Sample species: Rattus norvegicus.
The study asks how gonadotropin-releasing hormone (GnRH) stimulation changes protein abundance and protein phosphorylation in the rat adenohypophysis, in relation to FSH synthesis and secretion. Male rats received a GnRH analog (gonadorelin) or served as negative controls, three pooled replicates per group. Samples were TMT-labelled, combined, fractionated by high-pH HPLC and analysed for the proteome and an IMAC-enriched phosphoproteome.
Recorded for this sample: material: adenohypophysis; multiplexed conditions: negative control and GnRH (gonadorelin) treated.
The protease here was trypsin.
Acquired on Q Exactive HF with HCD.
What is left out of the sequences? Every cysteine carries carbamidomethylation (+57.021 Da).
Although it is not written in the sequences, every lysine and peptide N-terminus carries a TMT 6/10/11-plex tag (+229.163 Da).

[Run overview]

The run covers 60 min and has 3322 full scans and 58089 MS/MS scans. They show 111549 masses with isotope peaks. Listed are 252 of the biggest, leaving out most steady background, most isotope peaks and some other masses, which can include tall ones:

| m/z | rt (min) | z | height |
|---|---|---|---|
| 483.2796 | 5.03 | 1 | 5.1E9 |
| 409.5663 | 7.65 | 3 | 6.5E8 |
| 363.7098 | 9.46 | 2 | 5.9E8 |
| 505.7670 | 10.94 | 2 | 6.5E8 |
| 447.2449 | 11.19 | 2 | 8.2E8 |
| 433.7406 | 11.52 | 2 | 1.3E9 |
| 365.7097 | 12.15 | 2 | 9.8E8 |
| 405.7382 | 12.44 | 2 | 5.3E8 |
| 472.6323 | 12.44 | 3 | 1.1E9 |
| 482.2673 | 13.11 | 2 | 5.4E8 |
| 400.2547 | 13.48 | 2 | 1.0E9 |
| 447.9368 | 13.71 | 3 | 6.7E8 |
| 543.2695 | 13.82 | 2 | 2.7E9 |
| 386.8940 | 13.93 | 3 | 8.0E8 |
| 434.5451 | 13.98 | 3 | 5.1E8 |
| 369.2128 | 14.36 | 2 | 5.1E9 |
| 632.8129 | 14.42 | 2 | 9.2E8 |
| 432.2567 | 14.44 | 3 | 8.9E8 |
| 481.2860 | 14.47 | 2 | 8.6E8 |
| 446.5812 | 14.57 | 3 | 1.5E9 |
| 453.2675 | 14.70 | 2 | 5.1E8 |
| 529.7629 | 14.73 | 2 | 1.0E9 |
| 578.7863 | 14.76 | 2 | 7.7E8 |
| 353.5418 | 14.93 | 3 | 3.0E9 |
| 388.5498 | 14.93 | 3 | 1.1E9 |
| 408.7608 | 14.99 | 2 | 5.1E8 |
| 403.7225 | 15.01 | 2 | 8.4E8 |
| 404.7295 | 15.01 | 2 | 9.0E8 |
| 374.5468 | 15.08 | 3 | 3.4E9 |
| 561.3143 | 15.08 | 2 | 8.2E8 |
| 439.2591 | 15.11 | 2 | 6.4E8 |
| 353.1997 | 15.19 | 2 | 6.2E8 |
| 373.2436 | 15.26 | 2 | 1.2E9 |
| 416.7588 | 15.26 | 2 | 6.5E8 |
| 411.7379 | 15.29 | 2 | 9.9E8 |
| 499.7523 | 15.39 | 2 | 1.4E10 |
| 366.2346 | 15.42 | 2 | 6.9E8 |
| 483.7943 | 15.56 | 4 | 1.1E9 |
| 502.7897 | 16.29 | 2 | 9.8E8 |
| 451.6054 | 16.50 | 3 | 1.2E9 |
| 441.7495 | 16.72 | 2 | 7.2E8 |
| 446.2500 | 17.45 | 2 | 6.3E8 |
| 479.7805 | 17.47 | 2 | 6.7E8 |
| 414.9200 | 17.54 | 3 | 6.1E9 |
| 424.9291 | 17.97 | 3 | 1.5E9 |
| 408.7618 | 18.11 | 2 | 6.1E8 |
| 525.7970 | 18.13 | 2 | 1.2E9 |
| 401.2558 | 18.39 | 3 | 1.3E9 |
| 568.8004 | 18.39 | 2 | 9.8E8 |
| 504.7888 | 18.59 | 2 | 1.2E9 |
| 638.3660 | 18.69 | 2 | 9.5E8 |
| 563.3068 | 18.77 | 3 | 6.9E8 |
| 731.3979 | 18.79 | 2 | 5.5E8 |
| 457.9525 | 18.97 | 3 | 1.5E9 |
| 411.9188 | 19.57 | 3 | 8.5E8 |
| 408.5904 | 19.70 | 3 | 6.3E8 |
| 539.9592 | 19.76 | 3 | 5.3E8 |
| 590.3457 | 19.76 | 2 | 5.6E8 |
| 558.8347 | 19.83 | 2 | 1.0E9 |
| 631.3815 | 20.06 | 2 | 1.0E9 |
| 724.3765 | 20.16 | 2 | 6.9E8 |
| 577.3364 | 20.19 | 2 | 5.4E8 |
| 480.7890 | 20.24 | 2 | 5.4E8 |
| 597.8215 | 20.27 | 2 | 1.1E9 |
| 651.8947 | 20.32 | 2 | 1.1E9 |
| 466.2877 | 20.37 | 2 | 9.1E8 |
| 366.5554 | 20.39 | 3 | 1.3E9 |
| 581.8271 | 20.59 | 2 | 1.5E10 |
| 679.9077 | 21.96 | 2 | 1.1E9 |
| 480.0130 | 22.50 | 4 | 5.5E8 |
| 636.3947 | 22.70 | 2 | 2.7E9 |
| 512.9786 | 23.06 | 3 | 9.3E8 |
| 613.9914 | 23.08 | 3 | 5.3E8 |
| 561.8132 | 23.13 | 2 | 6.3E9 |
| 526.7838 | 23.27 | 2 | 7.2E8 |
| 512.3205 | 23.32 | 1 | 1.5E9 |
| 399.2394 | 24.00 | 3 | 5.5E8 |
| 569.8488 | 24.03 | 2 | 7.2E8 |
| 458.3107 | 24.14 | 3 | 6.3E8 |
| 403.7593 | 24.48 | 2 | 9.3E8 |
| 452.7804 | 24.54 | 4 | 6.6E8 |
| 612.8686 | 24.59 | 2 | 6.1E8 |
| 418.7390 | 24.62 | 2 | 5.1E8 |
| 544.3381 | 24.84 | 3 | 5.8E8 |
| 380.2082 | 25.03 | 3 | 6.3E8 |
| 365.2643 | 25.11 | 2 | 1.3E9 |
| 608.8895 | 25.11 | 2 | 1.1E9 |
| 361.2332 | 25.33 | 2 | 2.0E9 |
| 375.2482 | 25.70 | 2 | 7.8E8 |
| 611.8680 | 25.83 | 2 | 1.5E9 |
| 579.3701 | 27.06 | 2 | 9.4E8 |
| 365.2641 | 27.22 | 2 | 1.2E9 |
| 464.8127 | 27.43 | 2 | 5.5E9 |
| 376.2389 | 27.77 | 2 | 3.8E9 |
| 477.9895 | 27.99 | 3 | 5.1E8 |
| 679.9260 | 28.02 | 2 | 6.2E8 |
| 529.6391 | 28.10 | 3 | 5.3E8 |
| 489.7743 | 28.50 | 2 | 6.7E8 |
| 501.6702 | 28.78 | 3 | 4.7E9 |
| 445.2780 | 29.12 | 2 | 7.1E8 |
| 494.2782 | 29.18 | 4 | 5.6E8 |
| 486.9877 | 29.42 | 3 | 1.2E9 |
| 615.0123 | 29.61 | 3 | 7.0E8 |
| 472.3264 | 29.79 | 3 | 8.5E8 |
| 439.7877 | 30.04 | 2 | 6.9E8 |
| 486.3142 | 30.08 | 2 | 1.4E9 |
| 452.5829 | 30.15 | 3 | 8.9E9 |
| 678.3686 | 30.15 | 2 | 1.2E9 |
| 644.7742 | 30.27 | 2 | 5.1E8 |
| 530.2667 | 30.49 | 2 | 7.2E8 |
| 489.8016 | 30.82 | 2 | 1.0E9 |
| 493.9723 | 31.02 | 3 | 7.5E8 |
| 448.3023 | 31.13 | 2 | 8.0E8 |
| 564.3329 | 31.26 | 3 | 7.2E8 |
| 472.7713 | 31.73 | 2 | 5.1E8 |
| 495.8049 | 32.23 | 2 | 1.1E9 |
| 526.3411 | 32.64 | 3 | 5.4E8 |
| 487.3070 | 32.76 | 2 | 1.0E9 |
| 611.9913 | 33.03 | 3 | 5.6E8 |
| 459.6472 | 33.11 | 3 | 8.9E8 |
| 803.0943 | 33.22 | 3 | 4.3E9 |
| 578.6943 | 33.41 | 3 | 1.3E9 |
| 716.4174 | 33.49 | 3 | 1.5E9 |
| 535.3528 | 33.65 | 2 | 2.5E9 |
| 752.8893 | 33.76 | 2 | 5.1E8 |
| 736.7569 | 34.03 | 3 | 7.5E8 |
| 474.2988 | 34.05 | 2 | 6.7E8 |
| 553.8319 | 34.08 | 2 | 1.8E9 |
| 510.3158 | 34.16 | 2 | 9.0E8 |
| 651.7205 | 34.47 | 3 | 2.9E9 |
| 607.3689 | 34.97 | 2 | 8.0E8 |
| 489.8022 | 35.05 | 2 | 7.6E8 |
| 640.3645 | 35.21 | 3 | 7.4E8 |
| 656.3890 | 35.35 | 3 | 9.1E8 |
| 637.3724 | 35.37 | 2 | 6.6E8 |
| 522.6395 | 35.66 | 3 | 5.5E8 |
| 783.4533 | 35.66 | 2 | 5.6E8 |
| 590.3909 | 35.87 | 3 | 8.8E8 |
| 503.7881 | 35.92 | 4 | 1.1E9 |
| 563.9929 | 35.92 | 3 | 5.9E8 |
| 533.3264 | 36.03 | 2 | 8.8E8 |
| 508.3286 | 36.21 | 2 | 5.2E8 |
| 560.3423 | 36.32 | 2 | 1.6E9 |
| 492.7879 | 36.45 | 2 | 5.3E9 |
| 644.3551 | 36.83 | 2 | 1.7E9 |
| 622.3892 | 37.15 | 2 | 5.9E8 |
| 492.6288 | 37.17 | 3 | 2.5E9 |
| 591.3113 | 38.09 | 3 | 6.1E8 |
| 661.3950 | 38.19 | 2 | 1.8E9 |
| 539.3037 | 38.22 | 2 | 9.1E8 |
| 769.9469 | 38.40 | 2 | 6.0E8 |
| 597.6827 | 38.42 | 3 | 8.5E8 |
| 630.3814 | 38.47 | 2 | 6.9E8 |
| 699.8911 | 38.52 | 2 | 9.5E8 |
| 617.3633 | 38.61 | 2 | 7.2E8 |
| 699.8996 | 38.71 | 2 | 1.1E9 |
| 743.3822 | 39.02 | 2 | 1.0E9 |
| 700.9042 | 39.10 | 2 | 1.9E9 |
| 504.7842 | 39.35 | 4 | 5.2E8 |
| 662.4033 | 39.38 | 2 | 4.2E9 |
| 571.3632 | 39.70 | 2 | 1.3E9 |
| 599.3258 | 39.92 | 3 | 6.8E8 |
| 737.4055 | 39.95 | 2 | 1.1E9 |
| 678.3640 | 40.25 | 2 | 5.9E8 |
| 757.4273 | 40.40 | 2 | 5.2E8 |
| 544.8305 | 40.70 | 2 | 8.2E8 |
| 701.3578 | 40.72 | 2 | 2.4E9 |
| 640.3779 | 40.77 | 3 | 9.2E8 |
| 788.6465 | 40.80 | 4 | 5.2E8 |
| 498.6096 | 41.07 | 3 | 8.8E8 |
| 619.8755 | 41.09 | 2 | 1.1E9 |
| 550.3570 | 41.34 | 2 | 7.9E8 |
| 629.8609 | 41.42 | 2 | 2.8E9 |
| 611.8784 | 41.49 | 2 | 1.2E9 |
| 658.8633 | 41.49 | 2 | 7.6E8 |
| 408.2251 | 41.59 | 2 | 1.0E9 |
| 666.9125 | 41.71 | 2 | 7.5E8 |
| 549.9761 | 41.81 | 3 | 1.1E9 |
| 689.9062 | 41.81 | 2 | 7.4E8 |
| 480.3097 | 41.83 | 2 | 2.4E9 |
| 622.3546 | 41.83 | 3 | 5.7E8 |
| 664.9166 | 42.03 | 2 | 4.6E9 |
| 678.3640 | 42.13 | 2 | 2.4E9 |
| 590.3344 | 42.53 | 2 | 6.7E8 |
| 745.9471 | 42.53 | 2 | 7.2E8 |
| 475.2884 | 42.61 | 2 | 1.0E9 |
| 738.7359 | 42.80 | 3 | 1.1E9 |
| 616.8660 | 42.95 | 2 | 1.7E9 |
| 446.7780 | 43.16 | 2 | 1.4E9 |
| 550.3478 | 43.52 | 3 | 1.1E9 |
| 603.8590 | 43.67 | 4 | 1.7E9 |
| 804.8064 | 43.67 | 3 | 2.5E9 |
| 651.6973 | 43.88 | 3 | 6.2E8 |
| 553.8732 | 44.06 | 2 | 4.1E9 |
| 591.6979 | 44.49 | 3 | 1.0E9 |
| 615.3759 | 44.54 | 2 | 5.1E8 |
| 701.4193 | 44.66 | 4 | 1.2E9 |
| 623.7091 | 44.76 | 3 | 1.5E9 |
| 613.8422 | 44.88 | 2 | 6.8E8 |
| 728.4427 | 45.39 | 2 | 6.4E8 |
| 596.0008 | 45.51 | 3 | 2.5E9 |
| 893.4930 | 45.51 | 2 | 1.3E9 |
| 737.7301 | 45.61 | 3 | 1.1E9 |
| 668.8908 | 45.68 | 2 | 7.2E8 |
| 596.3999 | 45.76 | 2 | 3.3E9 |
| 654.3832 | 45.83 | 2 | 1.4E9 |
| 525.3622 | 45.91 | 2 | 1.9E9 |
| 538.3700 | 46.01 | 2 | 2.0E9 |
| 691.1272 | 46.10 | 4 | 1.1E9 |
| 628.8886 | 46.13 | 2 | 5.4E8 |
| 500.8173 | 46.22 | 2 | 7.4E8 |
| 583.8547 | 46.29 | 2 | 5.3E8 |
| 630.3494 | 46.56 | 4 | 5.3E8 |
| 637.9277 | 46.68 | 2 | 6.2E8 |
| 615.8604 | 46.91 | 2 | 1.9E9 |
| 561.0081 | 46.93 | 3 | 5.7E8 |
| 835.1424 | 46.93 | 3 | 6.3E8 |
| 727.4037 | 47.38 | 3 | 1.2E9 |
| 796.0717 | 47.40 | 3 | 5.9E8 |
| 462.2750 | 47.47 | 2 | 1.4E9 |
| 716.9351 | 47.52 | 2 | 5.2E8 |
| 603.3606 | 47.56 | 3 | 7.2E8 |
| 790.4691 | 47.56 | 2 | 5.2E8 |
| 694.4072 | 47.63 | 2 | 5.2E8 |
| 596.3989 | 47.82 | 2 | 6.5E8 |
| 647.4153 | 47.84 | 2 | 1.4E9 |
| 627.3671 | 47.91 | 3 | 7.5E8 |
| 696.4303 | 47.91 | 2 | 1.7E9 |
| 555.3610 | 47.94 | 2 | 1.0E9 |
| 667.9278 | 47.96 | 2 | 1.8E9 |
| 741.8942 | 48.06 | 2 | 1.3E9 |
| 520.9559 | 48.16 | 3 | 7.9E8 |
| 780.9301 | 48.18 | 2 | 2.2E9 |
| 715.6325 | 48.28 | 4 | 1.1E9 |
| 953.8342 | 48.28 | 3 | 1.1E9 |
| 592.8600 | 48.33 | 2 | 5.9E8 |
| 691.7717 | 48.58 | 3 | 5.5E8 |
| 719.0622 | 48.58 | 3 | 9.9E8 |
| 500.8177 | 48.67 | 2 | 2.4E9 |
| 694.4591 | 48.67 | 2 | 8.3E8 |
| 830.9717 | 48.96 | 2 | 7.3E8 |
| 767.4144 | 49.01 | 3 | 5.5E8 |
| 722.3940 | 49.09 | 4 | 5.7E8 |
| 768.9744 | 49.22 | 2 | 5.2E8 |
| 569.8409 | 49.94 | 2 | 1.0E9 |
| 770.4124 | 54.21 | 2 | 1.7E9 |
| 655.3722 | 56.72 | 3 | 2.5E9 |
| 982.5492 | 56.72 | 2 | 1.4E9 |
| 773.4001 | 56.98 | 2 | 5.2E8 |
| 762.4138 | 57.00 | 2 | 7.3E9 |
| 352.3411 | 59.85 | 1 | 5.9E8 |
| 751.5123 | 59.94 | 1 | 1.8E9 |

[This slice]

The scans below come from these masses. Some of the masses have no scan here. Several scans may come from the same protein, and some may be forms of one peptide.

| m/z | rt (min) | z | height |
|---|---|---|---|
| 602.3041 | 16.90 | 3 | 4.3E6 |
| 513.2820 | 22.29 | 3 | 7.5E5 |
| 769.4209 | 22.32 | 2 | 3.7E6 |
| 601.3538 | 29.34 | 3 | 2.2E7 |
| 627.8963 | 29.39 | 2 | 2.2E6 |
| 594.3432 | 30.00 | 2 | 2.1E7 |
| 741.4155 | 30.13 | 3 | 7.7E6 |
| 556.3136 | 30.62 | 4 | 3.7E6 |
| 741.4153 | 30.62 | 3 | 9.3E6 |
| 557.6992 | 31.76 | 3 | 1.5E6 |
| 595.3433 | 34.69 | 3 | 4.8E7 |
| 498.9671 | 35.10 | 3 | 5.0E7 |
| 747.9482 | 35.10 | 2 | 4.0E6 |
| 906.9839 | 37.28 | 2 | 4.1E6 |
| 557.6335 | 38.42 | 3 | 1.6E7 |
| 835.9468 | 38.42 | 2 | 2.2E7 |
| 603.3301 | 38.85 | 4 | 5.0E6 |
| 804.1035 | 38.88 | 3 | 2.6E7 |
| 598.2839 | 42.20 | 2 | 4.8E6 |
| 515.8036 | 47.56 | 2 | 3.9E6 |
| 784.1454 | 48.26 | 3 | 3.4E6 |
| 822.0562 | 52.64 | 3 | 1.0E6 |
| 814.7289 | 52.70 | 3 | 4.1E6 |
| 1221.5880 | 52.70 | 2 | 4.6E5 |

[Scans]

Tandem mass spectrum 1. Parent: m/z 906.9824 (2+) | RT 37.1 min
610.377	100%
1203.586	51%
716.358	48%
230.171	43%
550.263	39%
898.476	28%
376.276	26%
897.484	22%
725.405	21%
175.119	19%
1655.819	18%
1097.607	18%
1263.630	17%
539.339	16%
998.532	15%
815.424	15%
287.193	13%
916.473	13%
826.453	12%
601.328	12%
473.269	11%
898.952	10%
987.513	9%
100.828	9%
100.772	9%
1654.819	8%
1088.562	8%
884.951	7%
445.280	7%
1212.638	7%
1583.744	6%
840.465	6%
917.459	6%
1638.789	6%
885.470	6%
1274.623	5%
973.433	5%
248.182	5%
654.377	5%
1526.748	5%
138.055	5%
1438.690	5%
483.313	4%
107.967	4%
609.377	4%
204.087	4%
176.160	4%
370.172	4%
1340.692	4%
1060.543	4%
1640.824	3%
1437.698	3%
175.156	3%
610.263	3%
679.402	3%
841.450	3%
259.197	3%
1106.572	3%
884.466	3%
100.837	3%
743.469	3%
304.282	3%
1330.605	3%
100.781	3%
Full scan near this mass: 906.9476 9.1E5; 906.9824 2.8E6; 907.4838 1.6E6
Candidate sequences:
1. GWQDVTATN(deam)AYK - very high
Source protein: Tumor protein D52 (Tpd52, A0ABK0LBP7)
Annotation: {"y3": 610.377, "b9": 1203.586, "b4": 716.358, "cleaved tag": 230.171, "precursor-NH3²⁺": 898.476, "y1": 376.276, "y6": 897.484, "y4": 725.405, "y8": 1097.607, "y2": 539.339, "y7": 998.532, "b5": 815.424, "b1": 287.193, "b6": 916.473, "y5": 826.453, "b3": 601.328, "b2": 473.269, "b7": 987.513, "b8": 1088.562, "a2": 445.280, "y9": 1212.638, "b10": 1274.623, "b11 isotope": 1438.690, "y10": 1340.692, "b11": 1437.698, "a1": 259.197}

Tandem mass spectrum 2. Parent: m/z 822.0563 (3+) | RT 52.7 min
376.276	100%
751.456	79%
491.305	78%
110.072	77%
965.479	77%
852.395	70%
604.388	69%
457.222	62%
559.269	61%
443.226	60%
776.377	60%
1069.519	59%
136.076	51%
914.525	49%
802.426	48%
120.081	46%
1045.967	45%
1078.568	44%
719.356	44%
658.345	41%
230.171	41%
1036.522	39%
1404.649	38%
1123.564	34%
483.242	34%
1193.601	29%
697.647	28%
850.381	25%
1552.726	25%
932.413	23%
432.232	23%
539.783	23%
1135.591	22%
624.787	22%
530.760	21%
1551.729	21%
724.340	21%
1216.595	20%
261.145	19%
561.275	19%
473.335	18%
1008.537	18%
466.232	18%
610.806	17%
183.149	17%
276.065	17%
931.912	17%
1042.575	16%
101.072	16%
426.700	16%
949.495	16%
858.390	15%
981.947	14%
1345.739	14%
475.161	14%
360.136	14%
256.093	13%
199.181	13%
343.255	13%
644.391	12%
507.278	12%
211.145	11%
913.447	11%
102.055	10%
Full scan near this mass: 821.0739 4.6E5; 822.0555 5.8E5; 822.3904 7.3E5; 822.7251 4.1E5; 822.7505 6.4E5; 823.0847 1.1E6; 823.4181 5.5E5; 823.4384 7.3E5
Candidate sequences: none found

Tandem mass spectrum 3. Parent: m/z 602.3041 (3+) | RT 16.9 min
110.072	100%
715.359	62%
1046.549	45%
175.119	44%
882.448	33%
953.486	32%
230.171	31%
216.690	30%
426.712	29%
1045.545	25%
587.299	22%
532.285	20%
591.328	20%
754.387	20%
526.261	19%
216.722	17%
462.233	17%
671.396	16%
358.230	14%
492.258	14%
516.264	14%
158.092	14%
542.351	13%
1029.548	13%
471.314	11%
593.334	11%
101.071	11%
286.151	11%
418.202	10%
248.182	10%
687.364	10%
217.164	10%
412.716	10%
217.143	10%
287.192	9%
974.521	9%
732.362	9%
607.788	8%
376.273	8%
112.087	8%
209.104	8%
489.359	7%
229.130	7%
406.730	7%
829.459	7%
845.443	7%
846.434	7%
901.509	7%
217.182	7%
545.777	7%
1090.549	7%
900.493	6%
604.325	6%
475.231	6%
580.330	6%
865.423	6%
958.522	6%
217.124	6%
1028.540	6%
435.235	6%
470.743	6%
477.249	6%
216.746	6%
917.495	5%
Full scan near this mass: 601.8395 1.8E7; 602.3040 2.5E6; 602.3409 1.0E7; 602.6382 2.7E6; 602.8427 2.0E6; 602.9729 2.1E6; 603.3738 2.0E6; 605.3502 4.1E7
Candidate sequences:
1. DGGGAQHAQYVGPYR - very high
Source protein: Serine/threonine-protein kinase BRSK2 (Brsk2, D3ZML2)
Annotation: {"H immonium": 110.072, "b6": 715.359, "y1": 175.119, "y7": 882.448, "y8": 953.486, "cleaved tag": 230.171, "b7²⁺": 426.712, "b5": 587.299, "y5": 591.328, "y6": 754.387, "b9²⁺": 526.261, "b8²⁺": 462.233, "y4": 492.258, "b4": 516.264, "y1-NH3": 158.092, "Q immonium": 101.071, "a6": 687.364, "b10²⁺": 607.788, "R-NH3 immonium": 112.087, "internal HA": 209.104, "y9²⁺": 545.777, "y9": 1090.549, "y4-NH3": 475.231, "y7-NH3": 865.423, "y3": 435.235, "y8²⁺": 477.249}
Probable co-eluting peptide: GALAETGAGAR, 2+, precursor 601.84. Ions: b2 358.230, b3 471.314, y6 532.285, b4 542.351, b5 671.396, y8 732.362, b7 829.459

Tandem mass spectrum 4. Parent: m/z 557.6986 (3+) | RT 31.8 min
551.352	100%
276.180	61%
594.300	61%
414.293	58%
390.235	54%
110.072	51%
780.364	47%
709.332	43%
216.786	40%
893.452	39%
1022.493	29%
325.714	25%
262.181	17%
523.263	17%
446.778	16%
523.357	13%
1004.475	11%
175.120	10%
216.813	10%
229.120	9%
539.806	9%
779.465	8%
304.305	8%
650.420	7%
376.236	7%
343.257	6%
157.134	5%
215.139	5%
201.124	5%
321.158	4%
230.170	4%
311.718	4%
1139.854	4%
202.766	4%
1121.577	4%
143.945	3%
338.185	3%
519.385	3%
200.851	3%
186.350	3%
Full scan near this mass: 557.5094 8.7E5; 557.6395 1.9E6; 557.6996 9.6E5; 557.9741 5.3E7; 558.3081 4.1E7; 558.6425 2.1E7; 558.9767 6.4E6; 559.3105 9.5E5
Candidate sequences: no reliable match
Seems to contain ions of: IAHVELADAGQYR, 3+, precursor 557.97. Ions: y1 175.120, y2 338.185, b2 414.293, y4 523.263, b3 551.352, y5 594.300, b4 650.420, b5 779.465, y7 780.364, y8 893.452, y9 1022.493

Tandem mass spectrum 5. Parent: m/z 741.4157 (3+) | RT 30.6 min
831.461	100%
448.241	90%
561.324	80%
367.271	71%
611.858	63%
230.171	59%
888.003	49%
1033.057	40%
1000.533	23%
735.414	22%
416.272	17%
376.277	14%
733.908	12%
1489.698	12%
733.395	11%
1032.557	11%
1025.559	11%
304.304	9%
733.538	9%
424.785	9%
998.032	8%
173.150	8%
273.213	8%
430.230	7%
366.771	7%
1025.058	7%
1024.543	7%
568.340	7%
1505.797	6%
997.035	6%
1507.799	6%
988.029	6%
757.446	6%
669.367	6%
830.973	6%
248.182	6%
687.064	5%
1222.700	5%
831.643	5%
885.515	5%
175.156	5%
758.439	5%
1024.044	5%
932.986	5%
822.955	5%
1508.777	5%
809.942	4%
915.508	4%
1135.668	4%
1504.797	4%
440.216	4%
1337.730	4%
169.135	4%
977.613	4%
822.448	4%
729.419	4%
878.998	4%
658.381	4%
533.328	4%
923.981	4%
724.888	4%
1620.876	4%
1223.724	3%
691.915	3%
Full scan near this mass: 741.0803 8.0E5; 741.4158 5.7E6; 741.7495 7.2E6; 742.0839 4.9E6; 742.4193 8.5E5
Candidate sequences:
1. W(diox)LPVQDSGTEDKK - high
Source protein: Signal peptidase complex subunit 1 (Spcs1, D3ZFK5)
Annotation: {"y11²⁺": 831.461, "b1": 448.241, "b2": 561.324, "y2²⁺": 367.271, "y7²⁺": 611.858, "cleaved tag": 230.171, "y12²⁺": 888.003, "b6": 1000.533, "precursor-H2O³⁺": 735.414, "y3-NH3²⁺": 416.272, "y1": 376.277, "b11": 1489.698, "y9²⁺": 733.395, "y2": 733.538, "y3²⁺": 424.785, "y6²⁺": 568.340, "b4": 757.446, "y8²⁺": 669.367, "y7": 1222.700, "b5": 885.515, "y11-NH3²⁺": 822.955, "y6": 1135.668, "internal PVQD": 440.216, "y8": 1337.730, "y4": 977.613, "y11-H2O²⁺": 822.448, "y12-H2O²⁺": 878.998, "b3": 658.381, "a2": 533.328, "b12²⁺": 923.981, "y9-NH3²⁺": 724.888}

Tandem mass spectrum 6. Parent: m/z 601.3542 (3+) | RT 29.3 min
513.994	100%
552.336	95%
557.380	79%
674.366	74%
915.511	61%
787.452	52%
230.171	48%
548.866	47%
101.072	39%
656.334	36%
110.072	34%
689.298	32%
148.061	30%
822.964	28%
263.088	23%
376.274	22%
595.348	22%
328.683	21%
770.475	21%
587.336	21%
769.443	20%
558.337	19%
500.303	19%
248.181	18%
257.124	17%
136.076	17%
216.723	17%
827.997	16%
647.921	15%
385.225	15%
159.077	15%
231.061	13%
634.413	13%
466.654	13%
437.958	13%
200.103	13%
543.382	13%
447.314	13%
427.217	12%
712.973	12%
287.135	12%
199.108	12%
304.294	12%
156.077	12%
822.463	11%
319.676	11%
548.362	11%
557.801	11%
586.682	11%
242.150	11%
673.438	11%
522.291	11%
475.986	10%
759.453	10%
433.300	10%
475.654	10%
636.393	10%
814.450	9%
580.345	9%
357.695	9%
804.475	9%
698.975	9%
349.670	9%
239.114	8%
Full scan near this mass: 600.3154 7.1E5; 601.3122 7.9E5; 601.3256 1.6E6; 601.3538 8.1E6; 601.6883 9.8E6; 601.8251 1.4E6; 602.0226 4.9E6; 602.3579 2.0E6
Candidate sequences:
1. RGVTIKPTIDDE - high
Source protein: Eukaryotic translation initiation factor 2 subunit 3, Y-linked (Eif2s3y, C9WPN6)
Annotation: {"b6²⁺": 557.380, "cleaved tag": 230.171, "b6-NH3²⁺": 548.866, "y6": 689.298, "y1": 148.061, "y2": 263.088, "precursor-H2O³⁺": 595.348, "b11²⁺": 827.997, "b8-NH3²⁺": 647.921, "internal PTID": 427.217, "b9²⁺": 712.973}

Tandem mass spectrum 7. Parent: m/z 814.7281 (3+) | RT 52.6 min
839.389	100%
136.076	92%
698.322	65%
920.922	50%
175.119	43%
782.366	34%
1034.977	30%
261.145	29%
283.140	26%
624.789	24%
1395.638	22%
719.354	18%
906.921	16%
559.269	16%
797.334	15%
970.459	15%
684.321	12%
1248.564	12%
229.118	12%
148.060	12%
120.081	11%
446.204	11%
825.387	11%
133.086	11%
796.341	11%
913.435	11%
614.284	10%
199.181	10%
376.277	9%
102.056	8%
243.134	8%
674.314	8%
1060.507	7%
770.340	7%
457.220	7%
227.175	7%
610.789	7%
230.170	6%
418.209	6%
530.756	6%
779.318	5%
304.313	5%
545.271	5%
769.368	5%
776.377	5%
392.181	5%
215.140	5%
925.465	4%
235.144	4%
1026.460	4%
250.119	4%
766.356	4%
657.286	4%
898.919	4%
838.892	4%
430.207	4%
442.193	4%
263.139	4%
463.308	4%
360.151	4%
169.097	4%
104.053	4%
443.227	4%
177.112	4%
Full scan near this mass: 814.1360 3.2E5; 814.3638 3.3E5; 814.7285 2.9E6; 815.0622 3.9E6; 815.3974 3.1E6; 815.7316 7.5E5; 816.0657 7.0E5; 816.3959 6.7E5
Candidate sequences:
1. GYGPDGHFGMFPANYVELIE - very high
Source protein: Drebrin-like protein (Dbnl, Q9JHL4)
Annotation: {"b14²⁺": 839.389, "Y immonium": 136.076, "b11²⁺": 698.322, "b15²⁺": 920.922, "b13²⁺": 782.366, "b17²⁺": 1034.977, "y2": 261.145, "internal PAN": 283.140, "b10²⁺": 624.789, "b11": 1395.638, "b5": 719.354, "b9²⁺": 559.269, "b16²⁺": 970.459, "b10": 1248.564, "internal VE": 229.118, "y1": 148.060, "F immonium": 120.081, "internal PANY": 446.204, "y14-NH3²⁺": 825.387, "b7": 913.435, "internal LI-CO": 199.181, "E immonium": 102.056, "y2-H2O": 243.134, "internal PANYVE": 674.314, "b8": 1060.507, "b7²⁺": 457.220, "internal LI": 227.175, "cleaved tag": 230.170, "b8²⁺": 530.756, "internal PANYV": 545.271, "b6": 776.377, "internal YVE": 392.181, "internal YV-CO": 235.144, "b17-NH3²⁺": 1026.460, "internal FPAN": 430.207, "internal YV": 263.139, "internal PA": 169.097, "M immonium": 104.053}

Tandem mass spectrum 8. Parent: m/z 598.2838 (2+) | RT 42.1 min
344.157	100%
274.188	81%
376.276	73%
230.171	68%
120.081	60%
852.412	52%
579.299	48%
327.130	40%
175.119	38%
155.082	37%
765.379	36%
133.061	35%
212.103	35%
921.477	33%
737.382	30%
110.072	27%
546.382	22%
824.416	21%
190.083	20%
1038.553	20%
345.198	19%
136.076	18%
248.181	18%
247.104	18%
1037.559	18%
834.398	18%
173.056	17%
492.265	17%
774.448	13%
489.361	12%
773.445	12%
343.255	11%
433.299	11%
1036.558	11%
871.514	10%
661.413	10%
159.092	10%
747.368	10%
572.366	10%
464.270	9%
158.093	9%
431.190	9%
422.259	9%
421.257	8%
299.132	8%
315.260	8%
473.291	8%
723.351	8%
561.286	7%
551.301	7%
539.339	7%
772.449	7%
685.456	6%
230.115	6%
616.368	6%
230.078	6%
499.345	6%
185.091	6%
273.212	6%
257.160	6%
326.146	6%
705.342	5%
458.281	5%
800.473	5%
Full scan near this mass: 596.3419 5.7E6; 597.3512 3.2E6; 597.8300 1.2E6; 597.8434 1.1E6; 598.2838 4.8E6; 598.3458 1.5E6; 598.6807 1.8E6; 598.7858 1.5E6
Candidate sequences:
1. DFSWSPGGN - very high
Source protein: Eukaryotic translation initiation factor 3 subunit B (Eif3b, Q4G061)
Annotation: {"y4": 344.157, "cleaved tag": 230.171, "F immonium": 120.081, "b5": 852.412, "b3": 579.299, "y4-NH3": 327.130, "internal PG": 155.082, "b4": 765.379, "y1": 133.061, "internal PGG": 212.103, "a4": 737.382, "a5": 824.416, "y2": 190.083, "b1": 345.198, "y3": 247.104, "b5-H2O": 834.398, "y2-NH3": 173.056, "b2": 492.265, "W immonium": 159.092, "b4-H2O": 747.368, "a2": 464.270, "y5": 431.190, "b3-H2O": 561.286, "a3": 551.301, "y3-NH3": 230.078, "internal SP": 185.091, "y4-H2O": 326.146}

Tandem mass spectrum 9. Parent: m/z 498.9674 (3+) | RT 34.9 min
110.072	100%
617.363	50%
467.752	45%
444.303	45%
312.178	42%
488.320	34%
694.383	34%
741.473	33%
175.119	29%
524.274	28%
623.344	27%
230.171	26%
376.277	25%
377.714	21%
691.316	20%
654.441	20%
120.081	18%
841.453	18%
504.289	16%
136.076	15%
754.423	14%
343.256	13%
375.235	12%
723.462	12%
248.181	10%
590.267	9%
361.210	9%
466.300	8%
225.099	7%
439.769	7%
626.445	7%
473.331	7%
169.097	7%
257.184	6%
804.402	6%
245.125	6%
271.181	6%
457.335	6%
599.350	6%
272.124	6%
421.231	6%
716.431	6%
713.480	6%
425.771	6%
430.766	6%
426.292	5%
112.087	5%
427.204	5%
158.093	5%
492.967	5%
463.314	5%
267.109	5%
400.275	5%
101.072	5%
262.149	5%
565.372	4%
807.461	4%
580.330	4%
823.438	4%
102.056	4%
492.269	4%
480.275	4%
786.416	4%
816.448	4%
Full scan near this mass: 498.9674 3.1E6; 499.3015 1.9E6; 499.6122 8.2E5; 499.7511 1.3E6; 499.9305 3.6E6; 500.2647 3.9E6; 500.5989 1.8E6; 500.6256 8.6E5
Candidate sequences:
1. LTPLSHEIISR - very high
Source protein: Eukaryotic translation initiation factor 2 subunit 3, Y-linked (Eif2s3y, C9WPN6)
Annotation: {"H immonium": 110.072, "y5": 617.363, "b2": 444.303, "y4": 488.320, "b5": 741.473, "y1": 175.119, "cleaved tag": 230.171, "y6²⁺": 377.714, "b4": 654.441, "y7": 841.453, "b7²⁺": 504.289, "y6": 754.423, "b1": 343.256, "y3": 375.235, "b5-H2O": 723.462, "internal SH": 225.099, "b6²⁺": 439.769, "a4": 626.445, "y2-NH3": 245.125, "y5-H2O": 599.350, "y7²⁺": 421.231, "a5": 713.480, "b6-H2O²⁺": 430.766, "b2-H2O": 426.292, "R-NH3 immonium": 112.087, "y1-NH3": 158.093, "precursor-H2O³⁺": 492.967, "internal HE": 267.109, "y2": 262.149, "y7-H2O": 823.438, "E immonium": 102.056}

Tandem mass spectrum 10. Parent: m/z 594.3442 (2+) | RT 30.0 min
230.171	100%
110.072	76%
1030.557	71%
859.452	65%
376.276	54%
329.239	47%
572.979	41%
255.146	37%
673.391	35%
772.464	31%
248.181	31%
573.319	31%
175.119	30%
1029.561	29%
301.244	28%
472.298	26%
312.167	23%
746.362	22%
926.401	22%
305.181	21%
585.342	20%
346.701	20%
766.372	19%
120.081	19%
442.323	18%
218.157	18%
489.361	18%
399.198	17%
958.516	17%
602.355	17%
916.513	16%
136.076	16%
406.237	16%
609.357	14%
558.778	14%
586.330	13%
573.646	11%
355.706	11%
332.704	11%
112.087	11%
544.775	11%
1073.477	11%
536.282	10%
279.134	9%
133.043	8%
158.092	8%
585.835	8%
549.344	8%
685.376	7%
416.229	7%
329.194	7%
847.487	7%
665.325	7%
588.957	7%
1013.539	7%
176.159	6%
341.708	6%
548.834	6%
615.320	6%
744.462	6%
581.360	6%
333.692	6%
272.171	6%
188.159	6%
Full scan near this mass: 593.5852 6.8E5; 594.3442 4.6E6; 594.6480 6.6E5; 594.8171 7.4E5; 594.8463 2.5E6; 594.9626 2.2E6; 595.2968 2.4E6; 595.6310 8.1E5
Candidate sequences:
1. VLCAVSGPR - very high
Source protein: Exosome complex component MTR3 (Exosc6, D3ZW38)
Annotation: {"cleaved tag": 230.171, "y8": 859.452, "b1": 329.239, "y2-NH3": 255.146, "b4": 673.391, "b5": 772.464, "y1": 175.119, "a1": 301.244, "y3-NH3": 312.167, "y7": 746.362, "precursor-H2O²⁺": 585.342, "b2": 442.323, "y4-NH3": 399.198, "b3": 602.355, "b7": 916.513, "y6": 586.330, "R-NH3 immonium": 112.087, "C(cam) immonium": 133.043, "y1-NH3": 158.092, "precursor-NH3²⁺": 585.835, "y4": 416.229, "y3": 329.194, "a5": 744.462, "y2": 272.171}

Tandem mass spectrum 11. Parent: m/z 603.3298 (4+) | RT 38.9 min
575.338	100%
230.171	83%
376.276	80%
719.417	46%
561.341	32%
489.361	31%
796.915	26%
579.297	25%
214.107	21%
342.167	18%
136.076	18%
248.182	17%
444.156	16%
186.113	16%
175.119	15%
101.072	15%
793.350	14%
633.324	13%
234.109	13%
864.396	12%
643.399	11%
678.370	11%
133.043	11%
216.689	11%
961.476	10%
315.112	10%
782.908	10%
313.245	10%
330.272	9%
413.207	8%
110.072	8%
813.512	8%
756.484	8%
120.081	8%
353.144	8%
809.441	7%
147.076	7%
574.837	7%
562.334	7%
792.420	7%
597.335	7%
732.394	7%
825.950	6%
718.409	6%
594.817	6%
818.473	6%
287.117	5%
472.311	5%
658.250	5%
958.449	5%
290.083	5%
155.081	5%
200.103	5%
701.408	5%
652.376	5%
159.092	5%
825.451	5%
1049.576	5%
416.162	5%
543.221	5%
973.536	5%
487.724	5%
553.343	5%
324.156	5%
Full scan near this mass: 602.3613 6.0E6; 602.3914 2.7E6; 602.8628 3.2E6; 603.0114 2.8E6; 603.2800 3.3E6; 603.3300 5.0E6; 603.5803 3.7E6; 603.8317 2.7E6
Candidate sequences:
1. SFDVNKPGCEVDDLK - very high
Source protein: Eukaryotic translation initiation factor 2 subunit 3, Y-linked (Eif2s3y, C9WPN6) (or a close relative)
Annotation: {"b6²⁺": 575.338, "cleaved tag": 230.171, "y1": 376.276, "y4": 719.417, "y2": 489.361, "b10²⁺": 796.915, "b3": 579.297, "internal PGCE": 444.156, "b4": 678.370, "C(cam) immonium": 133.043, "b13²⁺": 961.476, "internal PGC": 315.112, "F immonium": 120.081, "b5": 792.420, "b9²⁺": 732.394, "internal NK": 472.311, "internal PGCEVD": 658.250, "internal CE": 290.083, "internal PG": 155.081, "y4-H2O": 701.408, "b8²⁺": 652.376, "internal PGCEV": 543.221}

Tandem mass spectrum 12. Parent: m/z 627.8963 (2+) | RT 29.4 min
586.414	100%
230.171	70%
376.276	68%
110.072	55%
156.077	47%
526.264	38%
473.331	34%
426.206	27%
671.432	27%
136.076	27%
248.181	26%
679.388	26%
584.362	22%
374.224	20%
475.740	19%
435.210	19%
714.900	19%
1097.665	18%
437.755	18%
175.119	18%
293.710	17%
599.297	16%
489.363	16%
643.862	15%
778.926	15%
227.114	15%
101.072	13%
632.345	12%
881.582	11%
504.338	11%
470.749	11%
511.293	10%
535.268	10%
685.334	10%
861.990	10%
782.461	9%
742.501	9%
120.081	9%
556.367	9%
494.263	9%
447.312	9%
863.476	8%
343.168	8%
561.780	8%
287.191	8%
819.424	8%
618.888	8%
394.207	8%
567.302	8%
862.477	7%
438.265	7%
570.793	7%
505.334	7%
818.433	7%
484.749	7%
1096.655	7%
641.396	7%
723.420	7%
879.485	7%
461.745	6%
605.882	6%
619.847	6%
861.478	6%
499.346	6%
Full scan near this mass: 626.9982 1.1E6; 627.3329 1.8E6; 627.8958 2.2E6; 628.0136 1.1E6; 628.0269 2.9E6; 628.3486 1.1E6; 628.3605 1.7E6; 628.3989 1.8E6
Candidate sequences:
1. GSPLPTPK - very high
Source protein: Serine/threonine-protein kinase BRSK2 (Brsk2, D3ZML2)
Annotation: {"cleaved tag": 230.171, "y1": 376.276, "y2": 473.331, "y4": 671.432, "b4": 584.362, "b2": 374.224, "b6": 782.461, "y3-H2O": 556.367, "b1": 287.191, "precursor-H2O²⁺": 618.888}

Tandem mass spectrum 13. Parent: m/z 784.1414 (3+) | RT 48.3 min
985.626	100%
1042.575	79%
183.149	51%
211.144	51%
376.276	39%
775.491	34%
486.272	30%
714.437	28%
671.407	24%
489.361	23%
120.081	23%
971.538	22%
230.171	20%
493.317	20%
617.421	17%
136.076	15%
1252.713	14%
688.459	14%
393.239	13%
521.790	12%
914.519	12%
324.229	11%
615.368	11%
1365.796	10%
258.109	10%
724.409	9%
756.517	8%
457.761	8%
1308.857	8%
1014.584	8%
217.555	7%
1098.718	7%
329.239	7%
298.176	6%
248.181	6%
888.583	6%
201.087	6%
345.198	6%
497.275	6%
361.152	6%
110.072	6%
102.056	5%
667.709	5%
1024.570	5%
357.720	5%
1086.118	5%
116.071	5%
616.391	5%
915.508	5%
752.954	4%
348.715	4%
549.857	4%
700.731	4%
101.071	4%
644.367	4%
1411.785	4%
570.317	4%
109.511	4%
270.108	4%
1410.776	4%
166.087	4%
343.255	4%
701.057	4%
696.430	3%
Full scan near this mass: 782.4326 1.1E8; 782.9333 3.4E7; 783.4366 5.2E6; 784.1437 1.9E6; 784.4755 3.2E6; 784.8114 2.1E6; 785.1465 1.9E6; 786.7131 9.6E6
Candidate sequences:
1. VQGTVAEGAPIIPISAQLK - very high
Source protein: Eukaryotic translation initiation factor 2 subunit 3, Y-linked (Eif2s3y, C9WPN6) (or a close relative)
Annotation: {"y7": 985.626, "b9": 1042.575, "internal PI-CO": 183.149, "internal PI": 211.144, "y1": 376.276, "y5": 775.491, "b5": 714.437, "y2": 489.361, "b8": 971.538, "cleaved tag": 230.171, "y7²⁺": 493.317, "y3": 617.421, "b11": 1252.713, "y4": 688.459, "b7": 914.519, "internal PII": 324.229, "b4": 615.368, "b12": 1365.796, "internal AEG": 258.109, "y10": 1308.857, "a9": 1014.584, "y8": 1098.718, "b1": 329.239, "internal PIS": 298.176, "internal AE": 201.087, "internal PISAQ": 497.275, "E immonium": 102.056, "b9-H2O": 1024.570, "y8²⁺": 549.857, "Q immonium": 101.071, "b5-H2O": 696.430}

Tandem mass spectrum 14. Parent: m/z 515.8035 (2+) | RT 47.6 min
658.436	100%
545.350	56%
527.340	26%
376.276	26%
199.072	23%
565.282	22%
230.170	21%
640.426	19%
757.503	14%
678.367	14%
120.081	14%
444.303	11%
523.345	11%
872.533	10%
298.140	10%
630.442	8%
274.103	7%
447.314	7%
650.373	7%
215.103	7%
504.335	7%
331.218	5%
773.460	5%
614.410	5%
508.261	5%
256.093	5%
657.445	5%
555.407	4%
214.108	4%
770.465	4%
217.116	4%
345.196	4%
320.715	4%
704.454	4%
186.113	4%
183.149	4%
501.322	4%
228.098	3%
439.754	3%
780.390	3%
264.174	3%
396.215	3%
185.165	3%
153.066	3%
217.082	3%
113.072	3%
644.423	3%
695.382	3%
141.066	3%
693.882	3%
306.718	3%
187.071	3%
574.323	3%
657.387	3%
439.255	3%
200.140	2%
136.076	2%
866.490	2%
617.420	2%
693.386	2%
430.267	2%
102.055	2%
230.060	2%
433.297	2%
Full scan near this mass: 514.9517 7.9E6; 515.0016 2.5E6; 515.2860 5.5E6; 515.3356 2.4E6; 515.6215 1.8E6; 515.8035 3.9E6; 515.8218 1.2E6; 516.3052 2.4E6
Candidate sequences: no reliable match

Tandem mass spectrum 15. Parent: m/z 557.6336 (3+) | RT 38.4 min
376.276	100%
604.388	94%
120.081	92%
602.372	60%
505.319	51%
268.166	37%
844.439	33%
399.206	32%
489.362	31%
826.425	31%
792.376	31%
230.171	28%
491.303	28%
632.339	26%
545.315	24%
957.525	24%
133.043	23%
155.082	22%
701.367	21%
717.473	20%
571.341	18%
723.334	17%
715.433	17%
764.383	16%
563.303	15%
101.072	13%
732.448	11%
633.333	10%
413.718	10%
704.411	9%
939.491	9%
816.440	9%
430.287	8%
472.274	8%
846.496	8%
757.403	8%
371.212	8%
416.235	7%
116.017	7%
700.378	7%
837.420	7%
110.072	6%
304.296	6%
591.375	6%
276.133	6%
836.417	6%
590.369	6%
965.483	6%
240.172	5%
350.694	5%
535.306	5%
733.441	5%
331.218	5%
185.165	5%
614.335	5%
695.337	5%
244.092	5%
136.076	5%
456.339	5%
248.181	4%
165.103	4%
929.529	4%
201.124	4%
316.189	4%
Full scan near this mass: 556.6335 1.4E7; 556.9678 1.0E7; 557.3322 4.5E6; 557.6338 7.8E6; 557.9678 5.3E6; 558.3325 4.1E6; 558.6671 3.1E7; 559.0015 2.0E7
Candidate sequences:
1. TVDSCFQDLK - very high
Source protein: Leucine zipper transcription factor-like protein 1 (Lztfl1, Q562C6)
Annotation: {"y1": 376.276, "y3": 604.388, "F immonium": 120.081, "y2": 489.362, "b5": 792.376, "cleaved tag": 230.171, "b4": 632.339, "b3": 545.315, "C(cam) immonium": 133.043, "a5": 764.383, "Q immonium": 101.072, "y4": 732.448, "b2": 430.287, "b1": 331.218, "b4-H2O": 614.335}
Probable co-eluting peptide: EGFCLQNVDK, 3+, precursor 556.63. Ions: b2 416.235, y2 491.303, b3 563.303, y3 590.369, y4 704.411, b4 723.334, b5 836.417

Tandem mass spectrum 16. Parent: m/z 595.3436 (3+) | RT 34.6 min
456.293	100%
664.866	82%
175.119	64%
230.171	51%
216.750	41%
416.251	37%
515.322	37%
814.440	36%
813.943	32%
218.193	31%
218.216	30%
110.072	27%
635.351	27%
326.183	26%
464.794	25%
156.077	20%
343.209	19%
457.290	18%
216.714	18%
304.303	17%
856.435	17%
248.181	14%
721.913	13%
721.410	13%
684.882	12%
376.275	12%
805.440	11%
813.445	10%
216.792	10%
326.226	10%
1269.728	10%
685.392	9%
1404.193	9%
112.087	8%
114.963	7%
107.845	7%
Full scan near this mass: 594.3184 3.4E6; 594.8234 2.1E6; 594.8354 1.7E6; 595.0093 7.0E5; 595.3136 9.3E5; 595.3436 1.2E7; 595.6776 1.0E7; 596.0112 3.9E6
Candidate sequences:
1. WVPEDKDIPAR - very high
Source protein: Eukaryotic translation initiation factor 3 subunit B (Eif3b, Q4G061)
Annotation: {"y4": 456.293, "b7²⁺": 664.866, "y1": 175.119, "cleaved tag": 230.171, "b1": 416.251, "b2": 515.322, "y9²⁺": 635.351, "y3-NH3": 326.183, "y6²⁺": 464.794, "y3": 343.209, "b5": 856.435, "b8²⁺ isotope": 721.913, "b8²⁺": 721.410, "y10²⁺": 684.882, "R-NH3 immonium": 112.087}

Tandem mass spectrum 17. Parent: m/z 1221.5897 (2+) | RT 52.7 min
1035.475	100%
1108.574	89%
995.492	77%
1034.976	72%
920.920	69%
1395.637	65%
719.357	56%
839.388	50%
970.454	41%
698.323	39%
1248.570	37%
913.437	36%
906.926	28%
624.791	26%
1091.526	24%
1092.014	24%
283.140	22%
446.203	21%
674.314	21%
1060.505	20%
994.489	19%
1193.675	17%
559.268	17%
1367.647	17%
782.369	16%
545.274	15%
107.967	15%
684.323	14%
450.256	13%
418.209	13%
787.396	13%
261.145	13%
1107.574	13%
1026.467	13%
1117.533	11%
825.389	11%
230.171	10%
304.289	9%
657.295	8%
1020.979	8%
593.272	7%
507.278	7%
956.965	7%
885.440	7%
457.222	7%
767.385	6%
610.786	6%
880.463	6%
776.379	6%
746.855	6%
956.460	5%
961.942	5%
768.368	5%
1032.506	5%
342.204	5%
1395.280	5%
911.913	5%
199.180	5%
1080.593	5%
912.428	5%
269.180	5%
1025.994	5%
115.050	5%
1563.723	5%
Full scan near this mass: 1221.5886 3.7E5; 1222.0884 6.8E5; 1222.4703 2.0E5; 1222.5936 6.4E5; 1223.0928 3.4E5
The same neutral mass as scan 7, at another charge and at about the same time. Shared peaks include scan 7's b11, b11²⁺, b13²⁺, b14²⁺, b15²⁺, b16²⁺, b17²⁺ and y2.
Candidate sequences:
1. GYGPDGHFGMFPANYVELIE - very high
Source protein: Drebrin-like protein (Dbnl, Q9JHL4)
Annotation: {"b17²⁺ isotope": 1035.475, "b17²⁺": 1034.976, "b15²⁺": 920.920, "b11": 1395.637, "b5": 719.357, "b14²⁺": 839.388, "b16²⁺": 970.454, "b11²⁺": 698.323, "b10": 1248.570, "b7": 913.437, "b10²⁺": 624.791, "b18²⁺": 1091.526, "internal PAN": 283.140, "internal PANY": 446.203, "internal PANYVE": 674.314, "b8": 1060.505, "a11": 1367.647, "b13²⁺": 782.369, "internal PANYV": 545.274, "b2": 450.256, "y2": 261.145, "b17-NH3²⁺": 1026.467, "b9": 1117.533, "y14-NH3²⁺": 825.389, "cleaved tag": 230.171, "b3": 507.278, "a7": 885.440, "b6": 776.379, "b12²⁺": 746.855, "b16-NH3²⁺": 961.942, "a8": 1032.506, "internal VEL": 342.204, "b15-H2O²⁺": 911.913, "b13": 1563.723}

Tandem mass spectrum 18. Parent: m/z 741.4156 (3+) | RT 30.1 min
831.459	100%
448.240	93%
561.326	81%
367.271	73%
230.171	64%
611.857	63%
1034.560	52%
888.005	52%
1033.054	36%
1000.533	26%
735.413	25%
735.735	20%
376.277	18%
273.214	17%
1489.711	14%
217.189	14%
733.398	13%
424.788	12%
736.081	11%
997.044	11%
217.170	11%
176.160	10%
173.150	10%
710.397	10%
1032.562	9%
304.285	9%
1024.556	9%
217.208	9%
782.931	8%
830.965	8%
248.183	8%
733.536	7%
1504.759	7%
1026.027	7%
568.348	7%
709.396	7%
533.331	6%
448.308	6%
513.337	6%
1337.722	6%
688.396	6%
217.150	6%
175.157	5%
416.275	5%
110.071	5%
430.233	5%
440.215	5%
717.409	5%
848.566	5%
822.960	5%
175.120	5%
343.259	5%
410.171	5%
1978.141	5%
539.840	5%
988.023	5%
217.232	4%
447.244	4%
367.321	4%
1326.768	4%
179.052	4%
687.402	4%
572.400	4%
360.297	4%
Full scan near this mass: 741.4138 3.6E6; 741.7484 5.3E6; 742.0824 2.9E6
The same precursor as scan 5. Recurring here: scan 5's y2²⁺, y3²⁺, y6²⁺, y7²⁺, y8, y9²⁺, y11²⁺ and y12²⁺.
Candidate sequences:
1. W(diox)LPVQDSGTEDKK - high
Source protein: Signal peptidase complex subunit 1 (Spcs1, D3ZFK5)
Annotation: {"y11²⁺": 831.459, "b1": 448.240, "b2": 561.326, "y2²⁺": 367.271, "cleaved tag": 230.171, "y7²⁺": 611.857, "y12²⁺": 888.005, "b6": 1000.533, "precursor-H2O³⁺": 735.413, "precursor-NH3³⁺": 735.735, "y1": 376.277, "b11": 1489.711, "y9²⁺": 733.398, "y3²⁺": 424.788, "y10²⁺": 782.931, "y2": 733.536, "y6²⁺": 568.348, "a2": 533.331, "y8": 1337.722, "y3-NH3²⁺": 416.275, "internal PVQD": 440.215, "y3": 848.566, "y11-NH3²⁺": 822.960}

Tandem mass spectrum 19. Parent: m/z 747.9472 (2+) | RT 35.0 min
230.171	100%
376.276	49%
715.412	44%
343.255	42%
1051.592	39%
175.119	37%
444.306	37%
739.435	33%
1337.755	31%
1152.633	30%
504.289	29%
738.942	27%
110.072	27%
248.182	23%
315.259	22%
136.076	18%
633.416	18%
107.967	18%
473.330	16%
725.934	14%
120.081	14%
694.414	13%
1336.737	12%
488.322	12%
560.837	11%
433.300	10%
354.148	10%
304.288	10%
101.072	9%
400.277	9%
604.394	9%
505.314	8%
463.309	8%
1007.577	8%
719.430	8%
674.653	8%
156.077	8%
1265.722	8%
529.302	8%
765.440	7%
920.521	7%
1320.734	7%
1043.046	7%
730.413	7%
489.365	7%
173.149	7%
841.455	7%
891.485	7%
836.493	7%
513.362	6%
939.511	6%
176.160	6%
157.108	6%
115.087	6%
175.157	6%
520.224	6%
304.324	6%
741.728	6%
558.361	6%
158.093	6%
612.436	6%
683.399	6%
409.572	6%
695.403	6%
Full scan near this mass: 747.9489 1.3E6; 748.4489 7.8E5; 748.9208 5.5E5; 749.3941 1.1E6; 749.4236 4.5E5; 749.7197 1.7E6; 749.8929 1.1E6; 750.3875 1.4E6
The same neutral mass as scan 9, in a different charge state and at about the same time. The peaks in common include that scan's b1, b2, b7²⁺, y1, y4 and y7.
Candidate sequences:
1. LTPLSHEIISR - very high
Source protein: Eukaryotic translation initiation factor 2 subunit 3, Y-linked (Eif2s3y, C9WPN6)
Annotation: {"cleaved tag": 230.171, "b1": 343.255, "y9": 1051.592, "y1": 175.119, "b2": 444.306, "precursor-NH3²⁺": 739.435, "y10": 1152.633, "b7²⁺": 504.289, "precursor-H2O²⁺": 738.942, "H immonium": 110.072, "a1": 315.259, "y4": 488.322, "b8²⁺": 560.837, "b7": 1007.577, "y7": 841.455, "a3": 513.362, "y1-H2O": 157.108, "y1-NH3": 158.093}

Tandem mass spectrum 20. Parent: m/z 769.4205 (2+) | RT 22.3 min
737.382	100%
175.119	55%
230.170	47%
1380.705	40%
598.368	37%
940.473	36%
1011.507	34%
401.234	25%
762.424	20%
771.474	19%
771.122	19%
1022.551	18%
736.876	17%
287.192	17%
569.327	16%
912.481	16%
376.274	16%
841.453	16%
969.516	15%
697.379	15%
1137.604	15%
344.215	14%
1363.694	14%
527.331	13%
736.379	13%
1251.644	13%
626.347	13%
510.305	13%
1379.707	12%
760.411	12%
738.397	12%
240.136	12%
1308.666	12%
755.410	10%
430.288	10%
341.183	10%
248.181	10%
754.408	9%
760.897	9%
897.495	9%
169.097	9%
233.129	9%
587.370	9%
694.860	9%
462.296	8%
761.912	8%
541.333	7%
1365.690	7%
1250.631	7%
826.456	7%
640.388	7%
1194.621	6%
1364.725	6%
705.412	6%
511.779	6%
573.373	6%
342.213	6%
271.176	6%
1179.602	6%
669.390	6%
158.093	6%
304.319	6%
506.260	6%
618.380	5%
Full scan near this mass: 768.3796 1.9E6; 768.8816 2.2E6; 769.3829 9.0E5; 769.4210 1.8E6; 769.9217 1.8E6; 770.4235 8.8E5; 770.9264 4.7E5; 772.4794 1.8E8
Candidate sequences:
1. GGGPAGAGGEAPAALR - very high
Source protein: Exosome complex component MTR3 (Exosc6, D3ZW38)
Annotation: {"y1": 175.119, "cleaved tag": 230.170, "y6": 598.368, "b10": 940.473, "b11": 1011.507, "b3": 401.234, "y12-H2O": 1022.551, "b1": 287.192, "b5": 569.327, "y10": 912.481, "y9": 841.453, "y11": 969.516, "b7": 697.379, "y13": 1137.604, "b2": 344.215, "y5": 527.331, "y15": 1251.644, "b6": 626.347, "y5-NH3": 510.305, "precursor-H2O²⁺": 760.411, "internal APA": 240.136, "b8": 754.408, "precursor-NH3²⁺": 760.897, "internal PA": 169.097, "a5": 541.333, "b14": 1250.631, "y14": 1194.621, "y12-H2O²⁺": 511.779, "y3-NH3": 342.213, "y2-NH3": 271.176, "b13": 1179.602, "a7": 669.390, "y1-NH3": 158.093}

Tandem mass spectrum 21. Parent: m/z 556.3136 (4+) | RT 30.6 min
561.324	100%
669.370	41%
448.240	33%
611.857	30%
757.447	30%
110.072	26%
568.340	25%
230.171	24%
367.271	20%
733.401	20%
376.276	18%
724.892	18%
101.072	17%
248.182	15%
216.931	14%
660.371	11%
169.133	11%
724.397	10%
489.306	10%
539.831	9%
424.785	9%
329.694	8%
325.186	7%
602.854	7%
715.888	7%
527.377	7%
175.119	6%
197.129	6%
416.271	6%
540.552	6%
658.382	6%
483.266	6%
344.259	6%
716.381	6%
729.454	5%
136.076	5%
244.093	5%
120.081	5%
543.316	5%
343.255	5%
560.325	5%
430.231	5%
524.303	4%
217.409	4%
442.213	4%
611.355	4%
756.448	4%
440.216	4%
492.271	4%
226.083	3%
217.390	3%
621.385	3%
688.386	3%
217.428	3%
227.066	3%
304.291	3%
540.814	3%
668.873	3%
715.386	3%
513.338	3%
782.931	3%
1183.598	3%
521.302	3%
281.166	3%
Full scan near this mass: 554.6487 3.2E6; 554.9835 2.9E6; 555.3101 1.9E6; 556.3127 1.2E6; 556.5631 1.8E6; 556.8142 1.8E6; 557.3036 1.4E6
Same neutral mass as scan 5, at another charge and at about the same time. Recurring here: scan 5's b4, y1, y2²⁺, y3²⁺, y6²⁺, y7²⁺, y8²⁺ and y9²⁺.
Candidate sequences:
1. W(diox)LPVQDSGTEDKK - high
Source protein: Signal peptidase complex subunit 1 (Spcs1, D3ZFK5)
Annotation: {"b2": 561.324, "y8²⁺": 669.370, "b1": 448.240, "y7²⁺": 611.857, "b4": 757.447, "y6²⁺": 568.340, "cleaved tag": 230.171, "y2²⁺": 367.271, "y9²⁺": 733.401, "y1": 376.276, "y9-NH3²⁺": 724.892, "Q immonium": 101.072, "y8-H2O²⁺": 660.371, "internal PV-CO": 169.133, "y9-H2O²⁺": 724.397, "y4²⁺": 489.306, "y5²⁺": 539.831, "y3²⁺": 424.785, "internal PVQ": 325.186, "y7-H2O²⁺": 602.854, "internal PV": 197.129, "y3-NH3²⁺": 416.271, "b3": 658.382, "a4": 729.454, "internal QD": 244.093, "b2-H2O": 543.316, "internal PVQD": 440.216, "y10²⁺": 782.931}

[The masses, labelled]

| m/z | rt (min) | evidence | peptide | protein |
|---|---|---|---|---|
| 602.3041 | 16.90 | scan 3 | DGGGAQHAQYVGPYR | Brsk2 |
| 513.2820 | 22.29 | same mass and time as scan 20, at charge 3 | GGGPAGAGGEAPAALR | Exosc6 |
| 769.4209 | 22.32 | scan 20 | GGGPAGAGGEAPAALR | Exosc6 |
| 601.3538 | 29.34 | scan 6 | RGVTIKPTIDDE | Eif2s3y |
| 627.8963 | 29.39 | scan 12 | GSPLPTPK | Brsk2 |
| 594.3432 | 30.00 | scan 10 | VLCAVSGPR | Exosc6 |
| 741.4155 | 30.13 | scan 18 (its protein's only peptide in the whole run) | W(diox)LPVQDSGTEDKK | Spcs1 (rests on one peptide) |
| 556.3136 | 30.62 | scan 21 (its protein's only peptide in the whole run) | W(diox)LPVQDSGTEDKK | Spcs1 (rests on one peptide) |
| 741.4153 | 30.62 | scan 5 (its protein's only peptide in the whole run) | W(diox)LPVQDSGTEDKK | Spcs1 (rests on one peptide) |
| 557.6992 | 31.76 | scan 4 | not assigned | - |
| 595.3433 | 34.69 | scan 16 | WVPEDKDIPAR | Eif3b |
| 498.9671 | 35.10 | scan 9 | LTPLSHEIISR | Eif2s3y |
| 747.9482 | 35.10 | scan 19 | LTPLSHEIISR | Eif2s3y |
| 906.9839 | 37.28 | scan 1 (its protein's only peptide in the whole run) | GWQDVTATN(deam)AYK | Tpd52 (rests on one peptide) |
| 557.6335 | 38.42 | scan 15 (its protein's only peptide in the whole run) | TVDSCFQDLK | Lztfl1 (rests on one peptide) |
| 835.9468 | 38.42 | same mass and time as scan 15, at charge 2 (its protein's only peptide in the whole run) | TVDSCFQDLK | Lztfl1 (rests on one peptide) |
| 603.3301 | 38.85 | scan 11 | SFDVNKPGCEVDDLK | Eif2s3y (or a close relative) |
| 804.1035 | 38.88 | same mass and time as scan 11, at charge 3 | SFDVNKPGCEVDDLK | Eif2s3y (or a close relative) |
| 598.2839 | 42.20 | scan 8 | DFSWSPGGN | Eif3b |
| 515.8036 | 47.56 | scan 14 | not assigned | - |
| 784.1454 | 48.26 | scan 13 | VQGTVAEGAPIIPISAQLK | Eif2s3y (or a close relative) |
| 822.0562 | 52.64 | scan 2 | not assigned | - |
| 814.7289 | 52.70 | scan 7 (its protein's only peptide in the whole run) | GYGPDGHFGMFPANYVELIE | Dbnl (rests on one peptide) |
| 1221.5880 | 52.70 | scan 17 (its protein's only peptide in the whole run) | GYGPDGHFGMFPANYVELIE | Dbnl (rests on one peptide) |

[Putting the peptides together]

- Scans 3 and 12: 2 peptides of Serine/threonine-protein kinase BRSK2 (Brsk2, D3ZML2). These scans cover residues 7-21 and 439-446 of its 735 residues.
- Scans 6, 9, 11, 13 and 19: 4 peptides of Eukaryotic translation initiation factor 2 subunit 3, Y-linked (Eif2s3y, C9WPN6). These scans cover residues 28-38, 211-229, 261-275 and 461-472 of its 472 residues. 2 of the peptides could also come from a close relative.
- Scans 8 and 16: 2 peptides of Eukaryotic translation initiation factor 3 subunit B (Eif3b, Q4G061). These scans cover residues 452-460 and 465-475 of its 797 residues.
- Scans 10 and 20: 2 peptides of Exosome complex component MTR3 (Exosc6, D3ZW38). These scans cover residues 62-70 and 78-93 of its 272 residues.